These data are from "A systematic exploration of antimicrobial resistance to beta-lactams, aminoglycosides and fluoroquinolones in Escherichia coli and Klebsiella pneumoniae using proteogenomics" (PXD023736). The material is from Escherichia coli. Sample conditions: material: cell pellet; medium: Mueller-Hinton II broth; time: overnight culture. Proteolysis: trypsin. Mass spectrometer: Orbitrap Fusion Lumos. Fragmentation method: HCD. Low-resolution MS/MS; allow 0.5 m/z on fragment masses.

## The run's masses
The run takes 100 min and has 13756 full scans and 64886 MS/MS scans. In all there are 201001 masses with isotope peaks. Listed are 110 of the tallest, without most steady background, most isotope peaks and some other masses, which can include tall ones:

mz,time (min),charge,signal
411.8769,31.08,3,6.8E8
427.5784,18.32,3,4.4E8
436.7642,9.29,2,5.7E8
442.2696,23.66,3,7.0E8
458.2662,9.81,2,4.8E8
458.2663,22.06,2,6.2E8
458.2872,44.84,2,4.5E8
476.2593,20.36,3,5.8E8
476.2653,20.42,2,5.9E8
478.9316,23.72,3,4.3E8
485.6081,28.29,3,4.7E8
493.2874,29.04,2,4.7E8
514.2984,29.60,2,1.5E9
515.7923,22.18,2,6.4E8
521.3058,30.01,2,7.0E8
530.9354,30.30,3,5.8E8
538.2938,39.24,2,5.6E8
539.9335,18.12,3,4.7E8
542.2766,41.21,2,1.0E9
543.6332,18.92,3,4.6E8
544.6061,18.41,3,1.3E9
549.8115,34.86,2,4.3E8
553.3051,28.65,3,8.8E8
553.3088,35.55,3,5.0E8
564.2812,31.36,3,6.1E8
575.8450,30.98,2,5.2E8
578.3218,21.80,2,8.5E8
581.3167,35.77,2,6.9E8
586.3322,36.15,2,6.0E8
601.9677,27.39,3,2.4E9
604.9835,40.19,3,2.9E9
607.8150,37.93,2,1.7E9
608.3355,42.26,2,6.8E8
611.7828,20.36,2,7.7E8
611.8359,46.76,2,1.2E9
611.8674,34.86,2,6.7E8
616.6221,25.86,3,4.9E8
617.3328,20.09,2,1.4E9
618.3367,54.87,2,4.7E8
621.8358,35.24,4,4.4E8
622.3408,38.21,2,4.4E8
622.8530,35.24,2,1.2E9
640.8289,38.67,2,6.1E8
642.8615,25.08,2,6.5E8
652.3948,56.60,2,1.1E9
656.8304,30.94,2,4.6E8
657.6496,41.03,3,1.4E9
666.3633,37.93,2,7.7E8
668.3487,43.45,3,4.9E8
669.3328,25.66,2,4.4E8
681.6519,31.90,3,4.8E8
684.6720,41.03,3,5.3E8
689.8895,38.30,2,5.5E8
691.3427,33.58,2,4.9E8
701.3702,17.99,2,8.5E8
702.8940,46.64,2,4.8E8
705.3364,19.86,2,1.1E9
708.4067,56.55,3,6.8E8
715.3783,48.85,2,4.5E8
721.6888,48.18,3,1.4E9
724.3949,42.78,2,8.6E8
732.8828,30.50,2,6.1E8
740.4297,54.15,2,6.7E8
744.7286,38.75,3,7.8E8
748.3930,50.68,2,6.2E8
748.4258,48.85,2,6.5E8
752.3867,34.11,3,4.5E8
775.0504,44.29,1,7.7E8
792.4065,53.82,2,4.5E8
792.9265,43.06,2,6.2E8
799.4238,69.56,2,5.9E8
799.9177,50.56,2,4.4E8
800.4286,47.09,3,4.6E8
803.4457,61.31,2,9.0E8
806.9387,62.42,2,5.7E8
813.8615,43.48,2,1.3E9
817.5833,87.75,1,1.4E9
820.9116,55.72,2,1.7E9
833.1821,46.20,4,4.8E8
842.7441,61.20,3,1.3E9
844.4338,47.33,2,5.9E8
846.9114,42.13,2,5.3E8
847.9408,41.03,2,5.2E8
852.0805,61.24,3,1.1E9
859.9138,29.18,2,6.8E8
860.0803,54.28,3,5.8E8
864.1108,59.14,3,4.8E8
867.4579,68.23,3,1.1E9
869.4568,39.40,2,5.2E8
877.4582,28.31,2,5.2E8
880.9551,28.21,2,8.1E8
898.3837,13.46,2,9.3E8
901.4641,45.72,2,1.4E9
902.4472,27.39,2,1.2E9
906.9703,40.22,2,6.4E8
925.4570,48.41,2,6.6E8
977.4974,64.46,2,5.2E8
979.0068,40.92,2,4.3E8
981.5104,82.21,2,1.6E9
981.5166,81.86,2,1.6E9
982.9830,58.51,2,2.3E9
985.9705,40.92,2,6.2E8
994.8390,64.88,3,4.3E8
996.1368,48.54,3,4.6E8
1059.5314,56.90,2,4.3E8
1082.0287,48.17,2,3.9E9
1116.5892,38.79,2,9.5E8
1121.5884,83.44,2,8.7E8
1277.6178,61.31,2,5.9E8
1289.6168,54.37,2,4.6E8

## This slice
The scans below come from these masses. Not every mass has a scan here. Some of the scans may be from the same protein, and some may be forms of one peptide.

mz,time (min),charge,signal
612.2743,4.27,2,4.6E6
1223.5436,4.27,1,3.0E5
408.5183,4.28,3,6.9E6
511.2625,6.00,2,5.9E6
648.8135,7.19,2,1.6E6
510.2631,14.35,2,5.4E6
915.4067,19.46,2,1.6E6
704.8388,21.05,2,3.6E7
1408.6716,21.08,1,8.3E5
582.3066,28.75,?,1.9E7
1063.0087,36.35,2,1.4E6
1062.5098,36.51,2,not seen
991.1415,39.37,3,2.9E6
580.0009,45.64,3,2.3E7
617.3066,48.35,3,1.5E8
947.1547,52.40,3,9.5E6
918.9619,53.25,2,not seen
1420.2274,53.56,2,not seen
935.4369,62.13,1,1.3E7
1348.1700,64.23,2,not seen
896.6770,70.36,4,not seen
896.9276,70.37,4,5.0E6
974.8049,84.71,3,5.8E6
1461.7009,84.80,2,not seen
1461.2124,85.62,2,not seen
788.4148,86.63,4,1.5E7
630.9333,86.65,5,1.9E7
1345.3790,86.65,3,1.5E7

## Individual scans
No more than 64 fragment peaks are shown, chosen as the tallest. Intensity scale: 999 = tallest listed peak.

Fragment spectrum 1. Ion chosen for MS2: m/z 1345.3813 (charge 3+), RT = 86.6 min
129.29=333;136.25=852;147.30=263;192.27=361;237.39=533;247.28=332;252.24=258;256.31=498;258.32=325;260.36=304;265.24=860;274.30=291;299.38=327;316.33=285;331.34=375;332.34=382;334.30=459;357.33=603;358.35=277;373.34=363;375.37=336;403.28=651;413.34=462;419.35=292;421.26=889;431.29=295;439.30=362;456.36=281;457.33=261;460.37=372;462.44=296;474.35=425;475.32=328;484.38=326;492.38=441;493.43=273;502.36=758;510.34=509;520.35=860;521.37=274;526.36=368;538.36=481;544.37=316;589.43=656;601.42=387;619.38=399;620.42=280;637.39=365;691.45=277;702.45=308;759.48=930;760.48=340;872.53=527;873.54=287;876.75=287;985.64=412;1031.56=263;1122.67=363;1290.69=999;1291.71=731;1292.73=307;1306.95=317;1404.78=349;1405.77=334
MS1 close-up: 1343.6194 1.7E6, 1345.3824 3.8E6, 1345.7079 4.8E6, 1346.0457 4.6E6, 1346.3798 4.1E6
Proposed sequence: YTSSVVIDESVIQGIKDAASFAPLHNPAHLIGIEEALK as its M+1 isotope, likely or YTSSVVIDESVIQGIKDAASFAPLHN(deam)PAHLIGIEEALK, long shot or YTSSVVIDESVIQ(deam)GIKDAASFAPLHNPAHLIGIEEALK, long shot
Protein: Acetate kinase (ackA, P0A6A5)
Marked peaks for the leading candidate:
| m/z | ion |
|---|---|
| 147.30 | y1 |
| 260.36 | y2 |
| 331.34 | y3 |
| 460.37 | y4 |
| 589.43 | y5 |
| 702.45 | y6 |
| 759.48 | y7 |
| 872.53 | y8 |
| 985.64 | y9 |
| 1122.67 | y10 |
| 1404.78 | y13 |
| 876.75 | y16(2+) |
| 1306.95 | y25(2+) |
| 265.24 | b2 |
| 439.30 | b4 |
| 538.36 | b5 |
| 637.39 | b6 |
| 421.26 | b4-18 |
| 520.35 | b5-18 |
| 619.38 | b6-18 |
| 136.25 | imm. Y |
| 521.37 | b5-18+i |
| 760.48 | y7+i |
| 873.54 | y8+i |
| 1405.77 | y13+i |

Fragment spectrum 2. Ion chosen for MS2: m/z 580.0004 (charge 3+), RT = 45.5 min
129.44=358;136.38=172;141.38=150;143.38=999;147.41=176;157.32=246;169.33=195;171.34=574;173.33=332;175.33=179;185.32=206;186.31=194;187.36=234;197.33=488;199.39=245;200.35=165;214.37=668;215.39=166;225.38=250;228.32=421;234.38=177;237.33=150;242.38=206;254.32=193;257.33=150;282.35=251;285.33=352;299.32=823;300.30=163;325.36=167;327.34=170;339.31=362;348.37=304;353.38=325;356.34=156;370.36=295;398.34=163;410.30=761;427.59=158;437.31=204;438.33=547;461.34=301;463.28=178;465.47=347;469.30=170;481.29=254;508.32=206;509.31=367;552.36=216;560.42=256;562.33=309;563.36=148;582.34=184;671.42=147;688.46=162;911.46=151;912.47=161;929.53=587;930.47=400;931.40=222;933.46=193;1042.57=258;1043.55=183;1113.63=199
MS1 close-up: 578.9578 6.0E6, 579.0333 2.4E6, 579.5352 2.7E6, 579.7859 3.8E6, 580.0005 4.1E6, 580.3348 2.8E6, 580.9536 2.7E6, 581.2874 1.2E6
Proposed sequence: unassigned

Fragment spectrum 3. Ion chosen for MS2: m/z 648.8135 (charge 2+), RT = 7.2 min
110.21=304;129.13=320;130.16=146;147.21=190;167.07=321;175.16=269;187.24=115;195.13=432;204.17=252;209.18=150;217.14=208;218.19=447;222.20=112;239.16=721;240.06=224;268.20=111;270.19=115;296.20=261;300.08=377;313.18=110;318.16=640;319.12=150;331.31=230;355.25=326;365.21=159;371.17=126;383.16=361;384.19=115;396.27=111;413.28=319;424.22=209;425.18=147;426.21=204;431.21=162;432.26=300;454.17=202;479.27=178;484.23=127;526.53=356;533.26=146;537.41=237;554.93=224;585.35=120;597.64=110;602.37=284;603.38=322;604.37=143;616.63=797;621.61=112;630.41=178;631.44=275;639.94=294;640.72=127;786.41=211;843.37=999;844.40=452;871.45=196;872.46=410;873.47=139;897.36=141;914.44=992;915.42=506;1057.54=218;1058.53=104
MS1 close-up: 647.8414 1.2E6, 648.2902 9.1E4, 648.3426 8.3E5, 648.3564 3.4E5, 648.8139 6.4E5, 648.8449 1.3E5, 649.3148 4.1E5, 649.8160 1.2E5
Proposed sequence: STGHAGGIHNW(kyn)R, very likely
Protein: Metalloprotease PmbA (pmbA, P0AFK1)
Marked peaks:
| m/z | ion |
|---|---|
| 175.16 | y1 |
| 365.21 | y2 |
| 479.27 | y3 |
| 786.41 | y6 |
| 843.37 | y7 |
| 914.44 | y8 |
| 526.53 | y9(2+) |
| 554.93 | y10(2+) |
| 383.16 | b4 |
| 454.17 | b5 |
| 218.19 | a3 |
| 426.21 | a5 |
| 639.94 | precursor-18(2+) |
| 110.21 | imm. H |
| 384.19 | b4+i |
| 844.40 | y7+i |
| 915.42 | y8+i |

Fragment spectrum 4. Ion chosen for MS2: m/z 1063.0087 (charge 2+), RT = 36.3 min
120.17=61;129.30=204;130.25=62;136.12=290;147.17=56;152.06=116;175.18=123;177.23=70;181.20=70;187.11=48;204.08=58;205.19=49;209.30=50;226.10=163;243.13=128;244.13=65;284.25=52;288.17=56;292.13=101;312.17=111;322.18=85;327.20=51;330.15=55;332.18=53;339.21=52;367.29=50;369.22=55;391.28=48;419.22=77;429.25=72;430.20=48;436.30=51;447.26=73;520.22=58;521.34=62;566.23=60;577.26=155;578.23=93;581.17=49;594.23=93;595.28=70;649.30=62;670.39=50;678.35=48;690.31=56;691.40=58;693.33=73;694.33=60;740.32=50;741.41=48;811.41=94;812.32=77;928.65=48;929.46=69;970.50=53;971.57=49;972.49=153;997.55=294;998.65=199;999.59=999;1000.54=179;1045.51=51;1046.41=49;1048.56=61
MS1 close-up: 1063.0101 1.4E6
Proposed sequence: GFNKFVVQYATDSM(ox)TSQGK as its M+1 isotope, very likely
Protein: Maltoporin (lamB, P02943)
Marked peaks:
| m/z | ion |
|---|---|
| 147.17 | y1 |
| 204.08 | y2 |
| 332.18 | y3 |
| 520.22 | y5 |
| 970.50 | y9 |
| 447.26 | b4 |
| 594.23 | b5 |
| 693.33 | b6 |
| 649.30 | y6-18 |
| 429.25 | b4-18 |
| 577.26 | b5-17 |
| 177.23 | a2 |
| 566.23 | a5 |
| 120.17 | imm. F |
| 136.12 | imm. Y |

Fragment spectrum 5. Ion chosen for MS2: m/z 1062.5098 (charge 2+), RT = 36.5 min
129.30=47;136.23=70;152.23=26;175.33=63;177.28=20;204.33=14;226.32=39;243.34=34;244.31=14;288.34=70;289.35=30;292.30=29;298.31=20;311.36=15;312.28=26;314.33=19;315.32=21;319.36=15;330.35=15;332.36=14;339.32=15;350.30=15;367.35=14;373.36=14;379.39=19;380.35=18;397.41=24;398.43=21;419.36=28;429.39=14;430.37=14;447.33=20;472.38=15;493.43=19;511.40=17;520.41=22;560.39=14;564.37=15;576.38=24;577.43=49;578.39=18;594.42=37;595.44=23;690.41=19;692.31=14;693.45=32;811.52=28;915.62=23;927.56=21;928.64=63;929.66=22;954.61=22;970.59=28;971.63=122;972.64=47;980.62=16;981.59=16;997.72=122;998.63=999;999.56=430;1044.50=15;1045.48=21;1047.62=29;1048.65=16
Proposed sequence: GFNKFVVQYATDSM(ox)TSQGK, very likely
Protein: Maltoporin (lamB, P02943)
Marked peaks:
| m/z | ion |
|---|---|
| 520.41 | y5 |
| 970.59 | y9 |
| 594.42 | b5 |
| 693.45 | b6 |
| 129.30 | y1-18 |
| 315.32 | y3-17 |
| 576.38 | b5-18 |
| 577.43 | b5-17 |
| 177.28 | a2 |
| 136.23 | imm. Y |
| 578.39 | b5-17+i |

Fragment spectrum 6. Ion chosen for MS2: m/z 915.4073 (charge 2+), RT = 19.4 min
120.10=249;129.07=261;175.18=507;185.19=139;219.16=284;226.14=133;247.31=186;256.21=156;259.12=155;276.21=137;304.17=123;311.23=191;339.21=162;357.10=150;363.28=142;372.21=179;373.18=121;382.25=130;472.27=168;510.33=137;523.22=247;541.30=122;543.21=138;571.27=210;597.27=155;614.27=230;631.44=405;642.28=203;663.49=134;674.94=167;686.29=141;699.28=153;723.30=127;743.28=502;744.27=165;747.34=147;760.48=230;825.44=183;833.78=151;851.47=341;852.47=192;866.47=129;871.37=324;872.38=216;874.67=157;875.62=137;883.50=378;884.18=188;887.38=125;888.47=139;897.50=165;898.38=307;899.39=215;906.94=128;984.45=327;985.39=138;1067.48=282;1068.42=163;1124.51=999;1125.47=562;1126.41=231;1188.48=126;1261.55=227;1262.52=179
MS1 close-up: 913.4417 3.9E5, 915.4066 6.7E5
Proposed sequence: VFGNSHGM(ox)LQGYC(cam)STR, near certain
Protein: Metalloprotease PmbA (pmbA, P0AFK1)
Marked peaks:
| m/z | ion |
|---|---|
| 175.18 | y1 |
| 363.28 | y3 |
| 523.22 | y4 |
| 686.29 | y5 |
| 743.28 | y6 |
| 871.37 | y7 |
| 984.45 | y8 |
| 1188.48 | y10 |
| 663.49 | y11(2+) |
| 304.17 | b3 |
| 642.28 | b6 |
| 699.28 | b7 |
| 259.12 | y2-17 |
| 219.16 | a2 |
| 614.27 | a6 |
| 276.21 | a3 or y2 |
| 120.10 | imm. F |
| 744.27 | y6+i |
| 872.38 | y7+i |
| 985.39 | y8+i |

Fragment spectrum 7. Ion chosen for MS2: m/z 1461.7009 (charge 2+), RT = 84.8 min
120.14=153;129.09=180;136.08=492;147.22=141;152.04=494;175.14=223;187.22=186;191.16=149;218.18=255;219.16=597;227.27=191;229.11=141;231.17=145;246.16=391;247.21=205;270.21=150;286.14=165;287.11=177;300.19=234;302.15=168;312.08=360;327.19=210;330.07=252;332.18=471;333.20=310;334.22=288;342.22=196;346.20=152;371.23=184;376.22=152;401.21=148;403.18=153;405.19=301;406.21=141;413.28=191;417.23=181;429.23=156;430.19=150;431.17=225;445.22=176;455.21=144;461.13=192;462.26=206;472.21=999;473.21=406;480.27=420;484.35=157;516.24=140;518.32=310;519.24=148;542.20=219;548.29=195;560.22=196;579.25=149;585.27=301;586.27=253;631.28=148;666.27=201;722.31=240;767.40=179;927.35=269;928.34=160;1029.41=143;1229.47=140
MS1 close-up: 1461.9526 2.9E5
Proposed sequence: FAIIDAVN(deam)GEEYLSGLAEC(cam)FHLPEAR, toss-up
Protein: Acetate kinase (ackA, P0A6A5), if the peptide is right
Marked peaks:
| m/z | ion |
|---|---|
| 175.14 | y1 |
| 246.16 | y2 |
| 472.21 | y4 |
| 585.27 | y5 |
| 722.31 | y6 |
| 1029.41 | y8 |
| 1229.47 | y10 |
| 219.16 | b2 |
| 332.18 | b3 |
| 445.22 | b4 |
| 560.22 | b5 |
| 631.28 | b6 |
| 229.11 | y2-17 |
| 455.21 | y4-17 |
| 542.20 | b5-18 |
| 191.16 | a2 |
| 417.23 | a4 |
| 136.08 | imm. Y |
| 473.21 | y4+i |

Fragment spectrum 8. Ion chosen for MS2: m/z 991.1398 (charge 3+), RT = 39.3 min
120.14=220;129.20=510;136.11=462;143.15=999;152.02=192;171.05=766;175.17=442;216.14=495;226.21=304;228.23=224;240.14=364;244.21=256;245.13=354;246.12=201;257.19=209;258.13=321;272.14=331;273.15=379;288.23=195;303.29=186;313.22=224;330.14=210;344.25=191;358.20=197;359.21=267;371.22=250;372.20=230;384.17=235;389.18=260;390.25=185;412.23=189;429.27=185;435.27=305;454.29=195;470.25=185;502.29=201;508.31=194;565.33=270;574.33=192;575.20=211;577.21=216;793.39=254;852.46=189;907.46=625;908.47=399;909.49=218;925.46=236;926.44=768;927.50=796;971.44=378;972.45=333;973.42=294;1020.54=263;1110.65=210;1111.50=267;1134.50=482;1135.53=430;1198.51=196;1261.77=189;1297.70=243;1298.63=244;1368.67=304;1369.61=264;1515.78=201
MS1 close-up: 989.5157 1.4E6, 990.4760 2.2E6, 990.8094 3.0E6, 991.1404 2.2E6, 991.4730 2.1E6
Proposed sequence: GLSQGSGVAFDNEKFAYNINNNGHM(ox)LR as its M+2 isotope, likely or GLSQGSGVAFDN(deam)EKFAYNINNNGHM(ox)LR as its M+1 isotope, long shot
Deamidation and a 13C precursor both add about 1 Da.
Protein: Maltoporin (lamB, P02943)
Marked peaks for the leading candidate:
| m/z | ion |
|---|---|
| 175.17 | y1 |
| 288.23 | y2 |
| 435.27 | y3 |
| 429.27 | y7(2+) |
| 971.44 | y8 |
| 1198.51 | y10 |
| 171.05 | b2 |
| 258.13 | b3 |
| 240.14 | b3-18 |
| 143.15 | a2 |
| 358.20 | a4 |
| 502.29 | a6 |
| 120.14 | imm. F |
| 136.11 | imm. Y |

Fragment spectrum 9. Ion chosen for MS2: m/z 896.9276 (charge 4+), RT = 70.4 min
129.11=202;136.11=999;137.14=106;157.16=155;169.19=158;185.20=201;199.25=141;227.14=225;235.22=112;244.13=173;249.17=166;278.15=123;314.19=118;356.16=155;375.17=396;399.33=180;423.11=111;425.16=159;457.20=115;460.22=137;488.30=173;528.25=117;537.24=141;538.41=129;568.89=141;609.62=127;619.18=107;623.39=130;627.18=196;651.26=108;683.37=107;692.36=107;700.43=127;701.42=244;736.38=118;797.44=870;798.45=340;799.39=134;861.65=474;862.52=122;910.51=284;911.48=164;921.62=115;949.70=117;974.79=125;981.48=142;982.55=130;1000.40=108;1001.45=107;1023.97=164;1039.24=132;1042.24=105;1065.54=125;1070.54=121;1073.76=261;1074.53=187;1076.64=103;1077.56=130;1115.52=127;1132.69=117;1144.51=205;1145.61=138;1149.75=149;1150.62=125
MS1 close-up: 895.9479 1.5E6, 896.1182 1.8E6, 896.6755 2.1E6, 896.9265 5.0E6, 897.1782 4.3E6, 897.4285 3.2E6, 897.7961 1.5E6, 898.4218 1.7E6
Proposed sequence: DKNVAVFDTAFHQ(deam)TM(ox)PEESYLYALPYNLYK, toss-up or DKNVAVFDTAFHQTM(ox)PEESYLYALPYNLYK as its M+1 isotope, long shot
Deamidation and a 13C precursor both add about 1 Da.
Protein: Acetate kinase (ackA, P0A6A5), if the peptide is right
Marked peaks for the leading candidate:
| m/z | ion |
|---|---|
| 423.11 | y3 |
| 537.24 | y4 |
| 700.43 | y5 |
| 797.44 | y6 |
| 399.33 | y6(2+) |
| 910.51 | y7 |
| 981.48 | y8 |
| 1144.51 | y9 |
| 244.13 | b2 |
| 457.20 | b4 |
| 528.25 | b5 |
| 314.19 | b6(2+) |
| 861.65 | b15(2+) |
| 129.11 | y1-18 |
| 683.37 | y5-17 |
| 227.14 | b2-17 |
| 136.11 | imm. Y |
| 798.45 | y6+i |
| 911.48 | y7+i |
| 1145.61 | y9+i |

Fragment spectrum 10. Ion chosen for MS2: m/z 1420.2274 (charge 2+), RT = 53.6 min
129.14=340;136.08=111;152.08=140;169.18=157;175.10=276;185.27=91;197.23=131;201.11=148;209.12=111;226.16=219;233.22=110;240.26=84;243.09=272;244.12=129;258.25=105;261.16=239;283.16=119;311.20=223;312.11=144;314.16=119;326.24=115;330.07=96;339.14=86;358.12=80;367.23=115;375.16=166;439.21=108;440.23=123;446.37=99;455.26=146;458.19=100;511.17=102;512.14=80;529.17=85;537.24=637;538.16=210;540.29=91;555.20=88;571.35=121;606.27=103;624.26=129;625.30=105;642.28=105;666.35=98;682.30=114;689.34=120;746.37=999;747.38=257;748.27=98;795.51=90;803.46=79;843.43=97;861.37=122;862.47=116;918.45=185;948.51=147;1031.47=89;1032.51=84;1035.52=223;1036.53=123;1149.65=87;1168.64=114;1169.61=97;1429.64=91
Proposed sequence: M(ox)LNKPVEELNIITC(cam)HLGN(deam)GGSVSAIR, very likely
Protein: Acetate kinase (ackA, P0A6A5)
Marked peaks:
| m/z | ion |
|---|---|
| 175.10 | y1 |
| 446.37 | y4 |
| 689.34 | y7 |
| 746.37 | y8 |
| 861.37 | y9 |
| 918.45 | y10 |
| 1031.47 | y11 |
| 1168.64 | y12 |
| 1429.64 | y14 |
| 261.16 | b2 |
| 375.16 | b3 |
| 843.43 | y9-18 |
| 243.09 | b2-18 |
| 358.12 | b3-17 |
| 682.30 | b6-17 |
| 233.22 | a2 |
| 747.38 | y8+i |
| 1169.61 | y12+i |

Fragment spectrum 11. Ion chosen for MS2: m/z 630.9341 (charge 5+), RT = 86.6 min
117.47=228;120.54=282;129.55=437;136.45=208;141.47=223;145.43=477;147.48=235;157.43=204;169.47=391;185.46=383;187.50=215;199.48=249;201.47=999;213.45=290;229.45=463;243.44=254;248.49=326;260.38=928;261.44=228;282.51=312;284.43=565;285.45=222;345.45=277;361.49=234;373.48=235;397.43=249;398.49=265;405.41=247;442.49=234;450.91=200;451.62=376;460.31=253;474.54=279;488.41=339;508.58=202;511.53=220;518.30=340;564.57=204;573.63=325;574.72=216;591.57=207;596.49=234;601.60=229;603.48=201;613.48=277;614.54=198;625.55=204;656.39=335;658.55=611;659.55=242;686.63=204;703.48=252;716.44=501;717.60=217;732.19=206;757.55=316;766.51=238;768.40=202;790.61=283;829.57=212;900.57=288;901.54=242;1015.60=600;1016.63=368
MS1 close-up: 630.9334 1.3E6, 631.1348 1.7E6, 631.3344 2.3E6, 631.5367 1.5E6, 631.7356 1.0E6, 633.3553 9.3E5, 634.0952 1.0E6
Proposed sequence: SGDIDPAIIFHLHDTLGM(ox)SVDAINKLLTK, near certain
Protein: Acetate kinase (ackA, P0A6A5)
Marked peaks:
| m/z | ion |
|---|---|
| 147.48 | y1 |
| 248.49 | y2 |
| 361.49 | y3 |
| 474.54 | y4 |
| 716.44 | y6 |
| 829.57 | y7 |
| 1015.60 | y9 |
| 508.58 | y9(2+) |
| 601.60 | y11(2+) |
| 145.43 | b2 |
| 260.38 | b3 |
| 373.48 | b4 |
| 488.41 | b5 |
| 656.39 | b7 |
| 766.51 | b14(2+) |
| 757.55 | y20(3+) or b14-18(2+) |
| 717.60 | y6+i |
| 1016.63 | y9+i |

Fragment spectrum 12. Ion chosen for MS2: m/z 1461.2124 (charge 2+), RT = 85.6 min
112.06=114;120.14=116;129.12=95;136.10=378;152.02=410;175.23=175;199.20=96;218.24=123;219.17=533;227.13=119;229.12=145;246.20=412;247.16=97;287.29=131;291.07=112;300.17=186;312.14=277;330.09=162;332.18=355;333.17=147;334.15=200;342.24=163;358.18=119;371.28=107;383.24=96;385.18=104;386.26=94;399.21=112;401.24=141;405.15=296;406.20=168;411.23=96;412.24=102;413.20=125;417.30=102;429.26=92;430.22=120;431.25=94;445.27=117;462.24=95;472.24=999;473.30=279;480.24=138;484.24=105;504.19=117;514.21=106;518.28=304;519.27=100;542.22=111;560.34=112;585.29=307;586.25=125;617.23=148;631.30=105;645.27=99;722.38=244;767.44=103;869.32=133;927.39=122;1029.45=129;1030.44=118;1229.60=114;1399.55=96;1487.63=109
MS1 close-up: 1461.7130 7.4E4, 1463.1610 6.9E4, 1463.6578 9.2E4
Proposed sequence: FAIIDAVNGEEYLSGLAEC(cam)FHLPEAR, near certain
Protein: Acetate kinase (ackA, P0A6A5)
Marked peaks:
| m/z | ion |
|---|---|
| 175.23 | y1 |
| 246.20 | y2 |
| 472.24 | y4 |
| 585.29 | y5 |
| 722.38 | y6 |
| 869.32 | y7 |
| 1029.45 | y8 |
| 1229.60 | y10 |
| 1399.55 | y12 |
| 219.17 | b2 |
| 332.18 | b3 |
| 445.27 | b4 |
| 560.34 | b5 |
| 631.30 | b6 |
| 229.12 | y2-17 |
| 358.18 | y3-17 |
| 542.22 | b5-18 |
| 417.30 | a4 |
| 136.10 | imm. Y |
| 473.30 | y4+i |
| 586.25 | y5+i |

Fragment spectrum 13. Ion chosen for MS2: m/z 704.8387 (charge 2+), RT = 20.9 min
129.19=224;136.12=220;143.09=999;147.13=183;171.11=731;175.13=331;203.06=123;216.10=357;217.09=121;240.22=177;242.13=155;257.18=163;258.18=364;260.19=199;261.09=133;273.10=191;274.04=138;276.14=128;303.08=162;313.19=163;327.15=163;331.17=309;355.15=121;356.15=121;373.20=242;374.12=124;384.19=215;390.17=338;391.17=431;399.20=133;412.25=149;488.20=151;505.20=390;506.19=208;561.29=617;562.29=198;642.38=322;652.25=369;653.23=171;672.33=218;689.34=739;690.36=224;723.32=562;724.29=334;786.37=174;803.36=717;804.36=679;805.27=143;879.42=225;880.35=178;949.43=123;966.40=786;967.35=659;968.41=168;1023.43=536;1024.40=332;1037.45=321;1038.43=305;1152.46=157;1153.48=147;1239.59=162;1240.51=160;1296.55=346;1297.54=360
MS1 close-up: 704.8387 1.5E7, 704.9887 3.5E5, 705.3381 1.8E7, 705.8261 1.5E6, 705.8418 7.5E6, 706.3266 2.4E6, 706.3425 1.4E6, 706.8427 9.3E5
Proposed sequence: GLSQGSGVAFDNEK, near certain
Protein: Maltoporin (lamB, P02943)
Marked peaks:
| m/z | ion |
|---|---|
| 147.13 | y1 |
| 276.14 | y2 |
| 390.17 | y3 |
| 505.20 | y4 |
| 652.25 | y5 |
| 723.32 | y6 |
| 879.42 | y8 |
| 966.40 | y9 |
| 1023.43 | y10 |
| 171.11 | b2 |
| 258.18 | b3 |
| 373.20 | y3-17 |
| 488.20 | y4-17 |
| 949.43 | y9-17 |
| 240.22 | b3-18 |
| 143.09 | a2 |
| 653.23 | y5+i |
| 724.29 | y6+i |
| 1024.40 | y10+i |

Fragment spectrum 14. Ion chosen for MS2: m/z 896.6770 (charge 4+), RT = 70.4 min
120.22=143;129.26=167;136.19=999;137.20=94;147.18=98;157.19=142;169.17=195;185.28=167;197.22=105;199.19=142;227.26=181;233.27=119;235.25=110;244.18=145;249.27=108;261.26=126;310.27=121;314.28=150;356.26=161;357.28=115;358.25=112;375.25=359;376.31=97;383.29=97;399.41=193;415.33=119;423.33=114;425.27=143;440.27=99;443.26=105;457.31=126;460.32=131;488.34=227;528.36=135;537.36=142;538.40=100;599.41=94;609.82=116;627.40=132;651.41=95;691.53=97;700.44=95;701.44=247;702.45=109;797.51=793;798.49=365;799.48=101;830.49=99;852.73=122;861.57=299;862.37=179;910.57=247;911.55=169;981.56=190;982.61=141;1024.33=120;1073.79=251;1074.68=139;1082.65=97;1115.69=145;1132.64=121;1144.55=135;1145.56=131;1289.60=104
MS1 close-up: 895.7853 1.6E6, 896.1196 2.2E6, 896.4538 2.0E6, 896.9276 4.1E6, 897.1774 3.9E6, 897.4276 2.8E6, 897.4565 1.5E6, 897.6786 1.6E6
Proposed sequence: DKNVAVFDTAFHQTM(ox)PEESYLYALPYNLYK, very likely
Protein: Acetate kinase (ackA, P0A6A5)
Marked peaks:
| m/z | ion |
|---|---|
| 147.18 | y1 |
| 310.27 | y2 |
| 423.33 | y3 |
| 537.36 | y4 |
| 700.44 | y5 |
| 797.51 | y6 |
| 399.41 | y6(2+) |
| 910.57 | y7 |
| 981.56 | y8 |
| 1144.55 | y9 |
| 244.18 | b2 |
| 457.31 | b4 |
| 528.36 | b5 |
| 627.40 | b6 |
| 314.28 | b6(2+) |
| 861.57 | b15(2+) |
| 1082.65 | b19(2+) |
| 440.27 | b4-17 |
| 599.41 | a6 |
| 120.22 | imm. F |
| 136.19 | imm. Y |
| 798.49 | y6+i |
| 911.55 | y7+i |
| 982.61 | y8+i |

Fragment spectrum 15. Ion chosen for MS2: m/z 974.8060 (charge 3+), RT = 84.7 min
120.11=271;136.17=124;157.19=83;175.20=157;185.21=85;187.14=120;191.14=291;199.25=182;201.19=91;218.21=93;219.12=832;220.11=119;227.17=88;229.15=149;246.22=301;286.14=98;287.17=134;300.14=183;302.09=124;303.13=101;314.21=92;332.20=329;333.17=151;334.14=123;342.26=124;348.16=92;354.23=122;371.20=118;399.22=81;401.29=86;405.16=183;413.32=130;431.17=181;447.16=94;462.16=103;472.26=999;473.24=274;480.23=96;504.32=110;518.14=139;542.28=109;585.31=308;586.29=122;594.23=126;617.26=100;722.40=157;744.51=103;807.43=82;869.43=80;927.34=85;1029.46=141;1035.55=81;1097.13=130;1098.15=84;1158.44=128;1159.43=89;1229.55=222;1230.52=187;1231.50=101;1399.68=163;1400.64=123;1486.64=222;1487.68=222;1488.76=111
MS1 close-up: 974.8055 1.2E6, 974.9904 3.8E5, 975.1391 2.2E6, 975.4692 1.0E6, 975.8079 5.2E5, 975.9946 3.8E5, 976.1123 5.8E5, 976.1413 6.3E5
Proposed sequence: FAIIDAVN(deam)GEEYLSGLAEC(cam)FHLPEAR, toss-up
Protein: Acetate kinase (ackA, P0A6A5), if the peptide is right
Marked peaks:
| m/z | ion |
|---|---|
| 175.20 | y1 |
| 246.22 | y2 |
| 472.26 | y4 |
| 585.31 | y5 |
| 722.40 | y6 |
| 869.43 | y7 |
| 1029.46 | y8 |
| 1158.44 | y9 |
| 1229.55 | y10 |
| 1399.68 | y12 |
| 1486.64 | y13 |
| 1097.13 | y19(2+) |
| 219.12 | b2 |
| 332.20 | b3 |
| 157.19 | y1-18 |
| 229.15 | y2-17 |
| 201.19 | b2-18 |
| 314.21 | b3-18 |
| 542.28 | b5-18 |
| 191.14 | a2 |
| 120.11 | imm. F |
| 136.17 | imm. Y |
| 473.24 | y4+i |
| 586.29 | y5+i |
| 1159.43 | y9+i |
| 1230.52 | y10+i |
| 1400.64 | y12+i |
| 1487.68 | y13+i |

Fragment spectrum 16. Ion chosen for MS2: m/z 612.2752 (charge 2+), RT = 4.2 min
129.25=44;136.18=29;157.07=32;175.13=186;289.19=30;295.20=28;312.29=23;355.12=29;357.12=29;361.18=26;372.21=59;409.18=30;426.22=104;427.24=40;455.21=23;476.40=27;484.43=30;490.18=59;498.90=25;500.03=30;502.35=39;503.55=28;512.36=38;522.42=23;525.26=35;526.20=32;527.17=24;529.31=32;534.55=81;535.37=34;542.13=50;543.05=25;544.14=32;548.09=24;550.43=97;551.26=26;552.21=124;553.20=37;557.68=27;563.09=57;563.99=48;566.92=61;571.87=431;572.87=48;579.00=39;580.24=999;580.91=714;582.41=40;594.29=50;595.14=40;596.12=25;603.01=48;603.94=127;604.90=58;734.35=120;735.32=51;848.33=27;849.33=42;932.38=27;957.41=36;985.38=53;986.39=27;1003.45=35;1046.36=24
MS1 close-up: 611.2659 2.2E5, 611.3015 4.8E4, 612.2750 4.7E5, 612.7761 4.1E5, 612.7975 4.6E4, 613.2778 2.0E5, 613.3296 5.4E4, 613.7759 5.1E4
Proposed sequence: RAM(ox)DVYC(cam)HR, near certain
Protein: Acetate kinase (ackA, P0A6A5)
Marked peaks:
| m/z | ion |
|---|---|
| 175.13 | y1 |
| 312.29 | y2 |
| 734.35 | y5 |
| 849.33 | y6 |
| 534.55 | y8(2+) |
| 490.18 | b4 |
| 157.07 | y1-18 |
| 455.21 | y3-17 |
| 357.12 | b3-18 |
| 129.25 | a1 |
| 136.18 | imm. Y |

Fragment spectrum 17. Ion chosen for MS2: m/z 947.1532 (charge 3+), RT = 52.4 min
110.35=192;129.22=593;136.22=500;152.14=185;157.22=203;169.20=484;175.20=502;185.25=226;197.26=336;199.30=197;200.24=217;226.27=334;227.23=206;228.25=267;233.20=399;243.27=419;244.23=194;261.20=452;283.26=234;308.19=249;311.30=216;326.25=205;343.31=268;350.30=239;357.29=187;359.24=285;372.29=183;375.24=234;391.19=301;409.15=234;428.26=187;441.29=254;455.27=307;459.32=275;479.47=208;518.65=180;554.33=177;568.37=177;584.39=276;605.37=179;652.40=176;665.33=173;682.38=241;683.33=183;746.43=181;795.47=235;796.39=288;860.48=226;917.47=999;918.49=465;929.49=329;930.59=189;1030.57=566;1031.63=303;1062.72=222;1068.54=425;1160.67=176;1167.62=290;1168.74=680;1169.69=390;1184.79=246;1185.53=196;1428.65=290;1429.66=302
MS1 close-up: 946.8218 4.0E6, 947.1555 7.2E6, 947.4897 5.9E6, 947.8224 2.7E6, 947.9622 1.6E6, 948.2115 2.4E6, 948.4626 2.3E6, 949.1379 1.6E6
Same neutral mass as scan 10, at another charge. A modification may sit on another residue here, which would move the fragments between the two sites. The peaks in common include that scan's b2, b3, y1 and y8.
Proposed sequence: M(ox)LNKPVEELN(deam)IITC(cam)HLGNGGSVSAIR, likely or M(ox)LNKPVEELNIITC(cam)HLGNGGSVSAIR as its M+1 isotope, long shot or M(ox)LN(deam)KPVEELNIITC(cam)HLGNGGSVSAIR, long shot
Protein: Acetate kinase (ackA, P0A6A5)
Marked peaks for the leading candidate:
| m/z | ion |
|---|---|
| 175.20 | y1 |
| 359.24 | y3 |
| 746.43 | y8 |
| 860.48 | y9 |
| 917.47 | y10 |
| 459.32 | y10(2+) |
| 1030.57 | y11 |
| 1167.62 | y12 |
| 1428.65 | y14 |
| 261.20 | b2 |
| 375.24 | b3 |
| 350.30 | b6(2+) |
| 479.47 | b8(2+) |
| 1185.53 | b10 |
| 428.26 | y4-18 |
| 682.38 | b6-17 |
| 233.20 | a2 |
| 929.49 | a8 |
| 584.39 | y12(2+) or b10-18(2+) |
| 918.49 | y10+i |
| 1031.63 | y11+i |
| 1429.66 | y14+i |

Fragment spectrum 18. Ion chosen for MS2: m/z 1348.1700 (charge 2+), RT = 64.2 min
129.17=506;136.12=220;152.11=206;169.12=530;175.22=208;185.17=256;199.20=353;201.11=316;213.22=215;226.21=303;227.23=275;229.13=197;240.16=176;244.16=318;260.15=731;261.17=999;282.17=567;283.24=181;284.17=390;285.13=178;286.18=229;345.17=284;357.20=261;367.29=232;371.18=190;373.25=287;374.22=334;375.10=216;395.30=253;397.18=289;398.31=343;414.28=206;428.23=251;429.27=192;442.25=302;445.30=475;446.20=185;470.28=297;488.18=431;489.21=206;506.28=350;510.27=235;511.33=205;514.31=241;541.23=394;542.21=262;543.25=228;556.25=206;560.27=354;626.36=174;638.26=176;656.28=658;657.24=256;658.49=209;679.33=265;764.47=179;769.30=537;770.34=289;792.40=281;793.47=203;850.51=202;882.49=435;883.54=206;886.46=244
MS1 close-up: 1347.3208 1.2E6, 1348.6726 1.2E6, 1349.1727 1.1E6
Relative to scan 11, this peptide measures about 455.31 Da lighter. Recurring here: that scan's b3, b4, b5 and b7. Moved by the same mass: scan 11's y6 to 261.17 (y2 here), y7 to 374.22 (y3 here), y9 to 560.27 (y5 here).
Proposed sequence: SGDIDPAIIFHLHDTLGM(ox)SVDAINK, very likely
Protein: Acetate kinase (ackA, P0A6A5)
Marked peaks:
| m/z | ion |
|---|---|
| 261.17 | y2 |
| 374.22 | y3 |
| 445.30 | y4 |
| 560.27 | y5 |
| 260.15 | b3 |
| 373.25 | b4 |
| 488.18 | b5 |
| 656.28 | b7 |
| 769.30 | b8 |
| 882.49 | b9 |
| 129.17 | y1-18 |
| 357.20 | y3-17 |
| 428.23 | y4-17 |
| 470.28 | b5-18 |
| 638.26 | b7-18 |
| 345.17 | a4 |
| 446.20 | y4+i |
| 657.24 | b7+i |
| 770.34 | b8+i |
| 883.54 | b9+i |

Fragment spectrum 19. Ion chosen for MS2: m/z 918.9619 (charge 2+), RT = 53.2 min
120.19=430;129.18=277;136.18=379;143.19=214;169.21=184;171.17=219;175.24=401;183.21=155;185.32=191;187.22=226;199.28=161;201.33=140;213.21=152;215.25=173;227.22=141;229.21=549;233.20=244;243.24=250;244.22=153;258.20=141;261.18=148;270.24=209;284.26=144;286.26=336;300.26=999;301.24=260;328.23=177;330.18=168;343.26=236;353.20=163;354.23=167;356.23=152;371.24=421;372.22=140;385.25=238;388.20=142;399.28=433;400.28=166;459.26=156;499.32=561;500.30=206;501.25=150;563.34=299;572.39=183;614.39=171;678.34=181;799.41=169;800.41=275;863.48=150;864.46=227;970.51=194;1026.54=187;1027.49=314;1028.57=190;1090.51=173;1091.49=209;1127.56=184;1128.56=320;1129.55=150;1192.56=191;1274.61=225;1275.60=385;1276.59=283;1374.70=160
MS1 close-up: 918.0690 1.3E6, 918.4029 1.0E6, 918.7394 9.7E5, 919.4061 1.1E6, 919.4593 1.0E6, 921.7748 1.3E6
Proposed sequence: LDAVVFTGGIGEN(deam)AAM(ox)VR, near certain
Protein: Acetate kinase (ackA, P0A6A5)
Marked peaks:
| m/z | ion |
|---|---|
| 175.24 | y1 |
| 563.34 | y5 |
| 678.34 | y6 |
| 864.46 | y8 |
| 1091.49 | y11 |
| 1192.56 | y12 |
| 229.21 | b2 |
| 300.26 | b3 |
| 399.28 | b4 |
| 1274.61 | b13 |
| 201.33 | a2 |
| 371.24 | a4 |
| 120.19 | imm. F |
| 400.28 | b4+i |

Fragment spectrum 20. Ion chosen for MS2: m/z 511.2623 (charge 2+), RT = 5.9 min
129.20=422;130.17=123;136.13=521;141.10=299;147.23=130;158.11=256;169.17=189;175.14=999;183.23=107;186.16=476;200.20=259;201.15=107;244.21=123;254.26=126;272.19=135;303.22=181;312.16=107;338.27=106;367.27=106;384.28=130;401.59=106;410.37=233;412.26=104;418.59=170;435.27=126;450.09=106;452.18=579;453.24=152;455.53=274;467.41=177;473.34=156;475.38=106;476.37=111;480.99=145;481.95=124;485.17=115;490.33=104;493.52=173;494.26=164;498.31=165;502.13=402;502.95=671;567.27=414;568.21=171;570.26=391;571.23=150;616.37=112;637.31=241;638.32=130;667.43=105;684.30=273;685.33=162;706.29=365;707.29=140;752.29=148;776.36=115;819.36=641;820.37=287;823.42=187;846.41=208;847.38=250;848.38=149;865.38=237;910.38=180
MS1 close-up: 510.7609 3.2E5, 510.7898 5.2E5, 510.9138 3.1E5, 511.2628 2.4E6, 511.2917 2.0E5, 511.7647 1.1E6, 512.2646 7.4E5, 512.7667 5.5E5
Proposed sequence: ANLRDNYR, near certain
Protein: Maltoporin (lamB, P02943)
Marked peaks:
| m/z | ion |
|---|---|
| 175.14 | y1 |
| 338.27 | y2 |
| 452.18 | y3 |
| 567.27 | y4 |
| 186.16 | b2 |
| 570.26 | b5 |
| 684.30 | b6 |
| 847.38 | b7 |
| 706.29 | y5-17 |
| 158.11 | a2 or y1-17 |
| 819.36 | y6-17 or a7 |
| 502.13 | precursor-18(2+) |
| 136.13 | imm. Y |
| 453.24 | y3+i |
| 568.21 | y4+i |
| 571.23 | b5+i |
| 707.29 | y5-17+i |
| 848.38 | b7+i |

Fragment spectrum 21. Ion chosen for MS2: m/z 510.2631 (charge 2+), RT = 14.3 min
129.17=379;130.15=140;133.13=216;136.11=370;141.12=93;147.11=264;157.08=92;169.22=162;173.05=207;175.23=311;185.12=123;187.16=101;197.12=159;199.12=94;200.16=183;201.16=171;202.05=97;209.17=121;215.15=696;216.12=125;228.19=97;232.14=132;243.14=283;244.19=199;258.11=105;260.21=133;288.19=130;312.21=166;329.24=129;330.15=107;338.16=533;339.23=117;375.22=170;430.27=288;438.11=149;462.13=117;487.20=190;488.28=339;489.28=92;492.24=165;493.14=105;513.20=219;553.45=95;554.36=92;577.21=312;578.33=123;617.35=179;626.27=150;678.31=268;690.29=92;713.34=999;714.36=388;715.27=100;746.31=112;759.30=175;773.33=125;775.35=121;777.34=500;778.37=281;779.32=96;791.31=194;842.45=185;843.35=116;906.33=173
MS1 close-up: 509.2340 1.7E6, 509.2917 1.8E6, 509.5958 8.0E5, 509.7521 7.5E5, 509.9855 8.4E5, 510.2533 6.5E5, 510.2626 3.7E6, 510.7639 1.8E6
Proposed sequence: LESLM(ox)TGPR, near certain
Protein: (4S)-4-hydroxy-5-phosphonooxypentane-2,3-dione isomerase (lsrG, P64462)
Marked peaks:
| m/z | ion |
|---|---|
| 175.23 | y1 |
| 329.24 | y3 |
| 430.27 | y4 |
| 577.21 | y5 |
| 690.29 | y6 |
| 777.34 | y7 |
| 906.33 | y8 |
| 243.14 | b2 |
| 157.08 | y1-18 |
| 215.15 | a2 |
| 312.21 | b3-18 or y3-17 |
| 578.33 | y5+i |
| 778.37 | y7+i |

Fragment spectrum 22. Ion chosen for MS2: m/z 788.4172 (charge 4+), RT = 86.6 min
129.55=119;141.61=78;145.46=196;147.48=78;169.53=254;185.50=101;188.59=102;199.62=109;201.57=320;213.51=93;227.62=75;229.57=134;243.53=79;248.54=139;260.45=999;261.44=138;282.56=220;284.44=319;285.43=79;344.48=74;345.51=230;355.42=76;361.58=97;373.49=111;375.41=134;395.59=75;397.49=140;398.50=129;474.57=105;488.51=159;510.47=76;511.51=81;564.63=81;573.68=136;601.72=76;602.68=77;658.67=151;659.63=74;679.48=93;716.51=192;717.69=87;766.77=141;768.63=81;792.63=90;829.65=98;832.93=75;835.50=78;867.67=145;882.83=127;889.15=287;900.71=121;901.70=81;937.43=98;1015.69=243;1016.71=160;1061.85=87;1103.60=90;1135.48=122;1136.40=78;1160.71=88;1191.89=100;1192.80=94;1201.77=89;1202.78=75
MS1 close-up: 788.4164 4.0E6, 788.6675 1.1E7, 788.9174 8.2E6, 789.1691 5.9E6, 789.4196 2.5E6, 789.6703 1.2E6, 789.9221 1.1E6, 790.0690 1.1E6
Same neutral mass as scan 11, at another charge and at about the same time. Recurring here: scan 11's b14(2+), y1, y2, y3, y4, y7, y9 and y11(2+).
Proposed sequence: SGDIDPAIIFHLHDTLGM(ox)SVDAINKLLTK, near certain
Protein: Acetate kinase (ackA, P0A6A5)
Marked peaks:
| m/z | ion |
|---|---|
| 147.48 | y1 |
| 248.54 | y2 |
| 361.58 | y3 |
| 474.57 | y4 |
| 602.68 | y5 |
| 829.65 | y7 |
| 900.71 | y8 |
| 1015.69 | y9 |
| 1201.77 | y11 |
| 601.72 | y11(2+) |
| 1061.85 | y19(2+) |
| 1135.48 | y20(2+) |
| 1191.89 | y21(2+) |
| 832.93 | y22(3+) |
| 145.46 | b2 |
| 260.45 | b3 |
| 373.49 | b4 |
| 488.51 | b5 |
| 766.77 | b14(2+) |
| 344.48 | y3-17 |
| 355.42 | b4-18 |
| 345.51 | a4 |
| 882.83 | b9 or y8-18 |
| 901.70 | y8+i |
| 1016.71 | y9+i |
| 1202.78 | y11+i |

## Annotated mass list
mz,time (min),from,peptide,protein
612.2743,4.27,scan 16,RAM(ox)DVYC(cam)HR,ackA
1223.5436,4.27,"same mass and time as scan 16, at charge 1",RAM(ox)DVYC(cam)HR,ackA
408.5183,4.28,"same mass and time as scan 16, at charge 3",RAM(ox)DVYC(cam)HR,ackA
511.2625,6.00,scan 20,ANLRDNYR,lamB
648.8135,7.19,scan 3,STGHAGGIHNW(kyn)R,pmbA
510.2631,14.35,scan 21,LESLM(ox)TGPR,lsrG
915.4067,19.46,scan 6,VFGNSHGM(ox)LQGYC(cam)STR,pmbA
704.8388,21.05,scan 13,GLSQGSGVAFDNEK,lamB
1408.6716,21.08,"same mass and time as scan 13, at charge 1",GLSQGSGVAFDNEK,lamB
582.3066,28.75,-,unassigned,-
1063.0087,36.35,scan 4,GFNKFVVQYATDSM(ox)TSQGK as its M+1 isotope,lamB
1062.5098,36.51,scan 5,GFNKFVVQYATDSM(ox)TSQGK,lamB
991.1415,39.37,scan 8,GLSQGSGVAFDNEKFAYNINNNGHM(ox)LR as its M+2 isotope (uncertain),lamB
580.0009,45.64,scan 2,unassigned,-
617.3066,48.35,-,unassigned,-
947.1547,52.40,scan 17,M(ox)LNKPVEELN(deam)IITC(cam)HLGNGGSVSAIR (modification uncertain),ackA
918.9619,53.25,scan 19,LDAVVFTGGIGEN(deam)AAM(ox)VR,ackA
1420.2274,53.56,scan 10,M(ox)LNKPVEELNIITC(cam)HLGN(deam)GGSVSAIR,ackA
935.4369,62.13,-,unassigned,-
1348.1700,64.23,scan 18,SGDIDPAIIFHLHDTLGM(ox)SVDAINK,ackA
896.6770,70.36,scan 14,DKNVAVFDTAFHQTM(ox)PEESYLYALPYNLYK,ackA
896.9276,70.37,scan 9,DKNVAVFDTAFHQ(deam)TM(ox)PEESYLYALPYNLYK (only a guess),"ackA, if the peptide is right"
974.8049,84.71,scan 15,FAIIDAVN(deam)GEEYLSGLAEC(cam)FHLPEAR (only a guess),"ackA, if the peptide is right"
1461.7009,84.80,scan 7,FAIIDAVN(deam)GEEYLSGLAEC(cam)FHLPEAR (only a guess),"ackA, if the peptide is right"
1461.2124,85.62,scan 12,FAIIDAVNGEEYLSGLAEC(cam)FHLPEAR,ackA
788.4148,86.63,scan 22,SGDIDPAIIFHLHDTLGM(ox)SVDAINKLLTK,ackA
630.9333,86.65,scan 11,SGDIDPAIIFHLHDTLGM(ox)SVDAINKLLTK,ackA
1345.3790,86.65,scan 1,YTSSVVIDESVIQGIKDAASFAPLHNPAHLIGIEEALK as its M+1 isotope (modification uncertain),ackA

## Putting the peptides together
- Scans 1, 10, 11, 12, 14, 16, 17, 18, 19 and 22: 8 peptides of Acetate kinase (ackA, P0A6A5). These scans cover residues 18-43, 99-136, 143-172, 196-221, 244-272, 301-309 and 325-342 of its 400 residues. Scans 7, 9 and 15 may belong here too.
- Scans 3 and 6: 2 peptides of Metalloprotease PmbA (pmbA, P0AFK1). These scans cover residues 171-186 and 341-352 of its 450 residues.
- Scans 4, 5, 8, 13 and 20: 4 peptides of Maltoporin (lamB, P02943). These scans cover residues 221-228 and 251-296 of its 446 residues.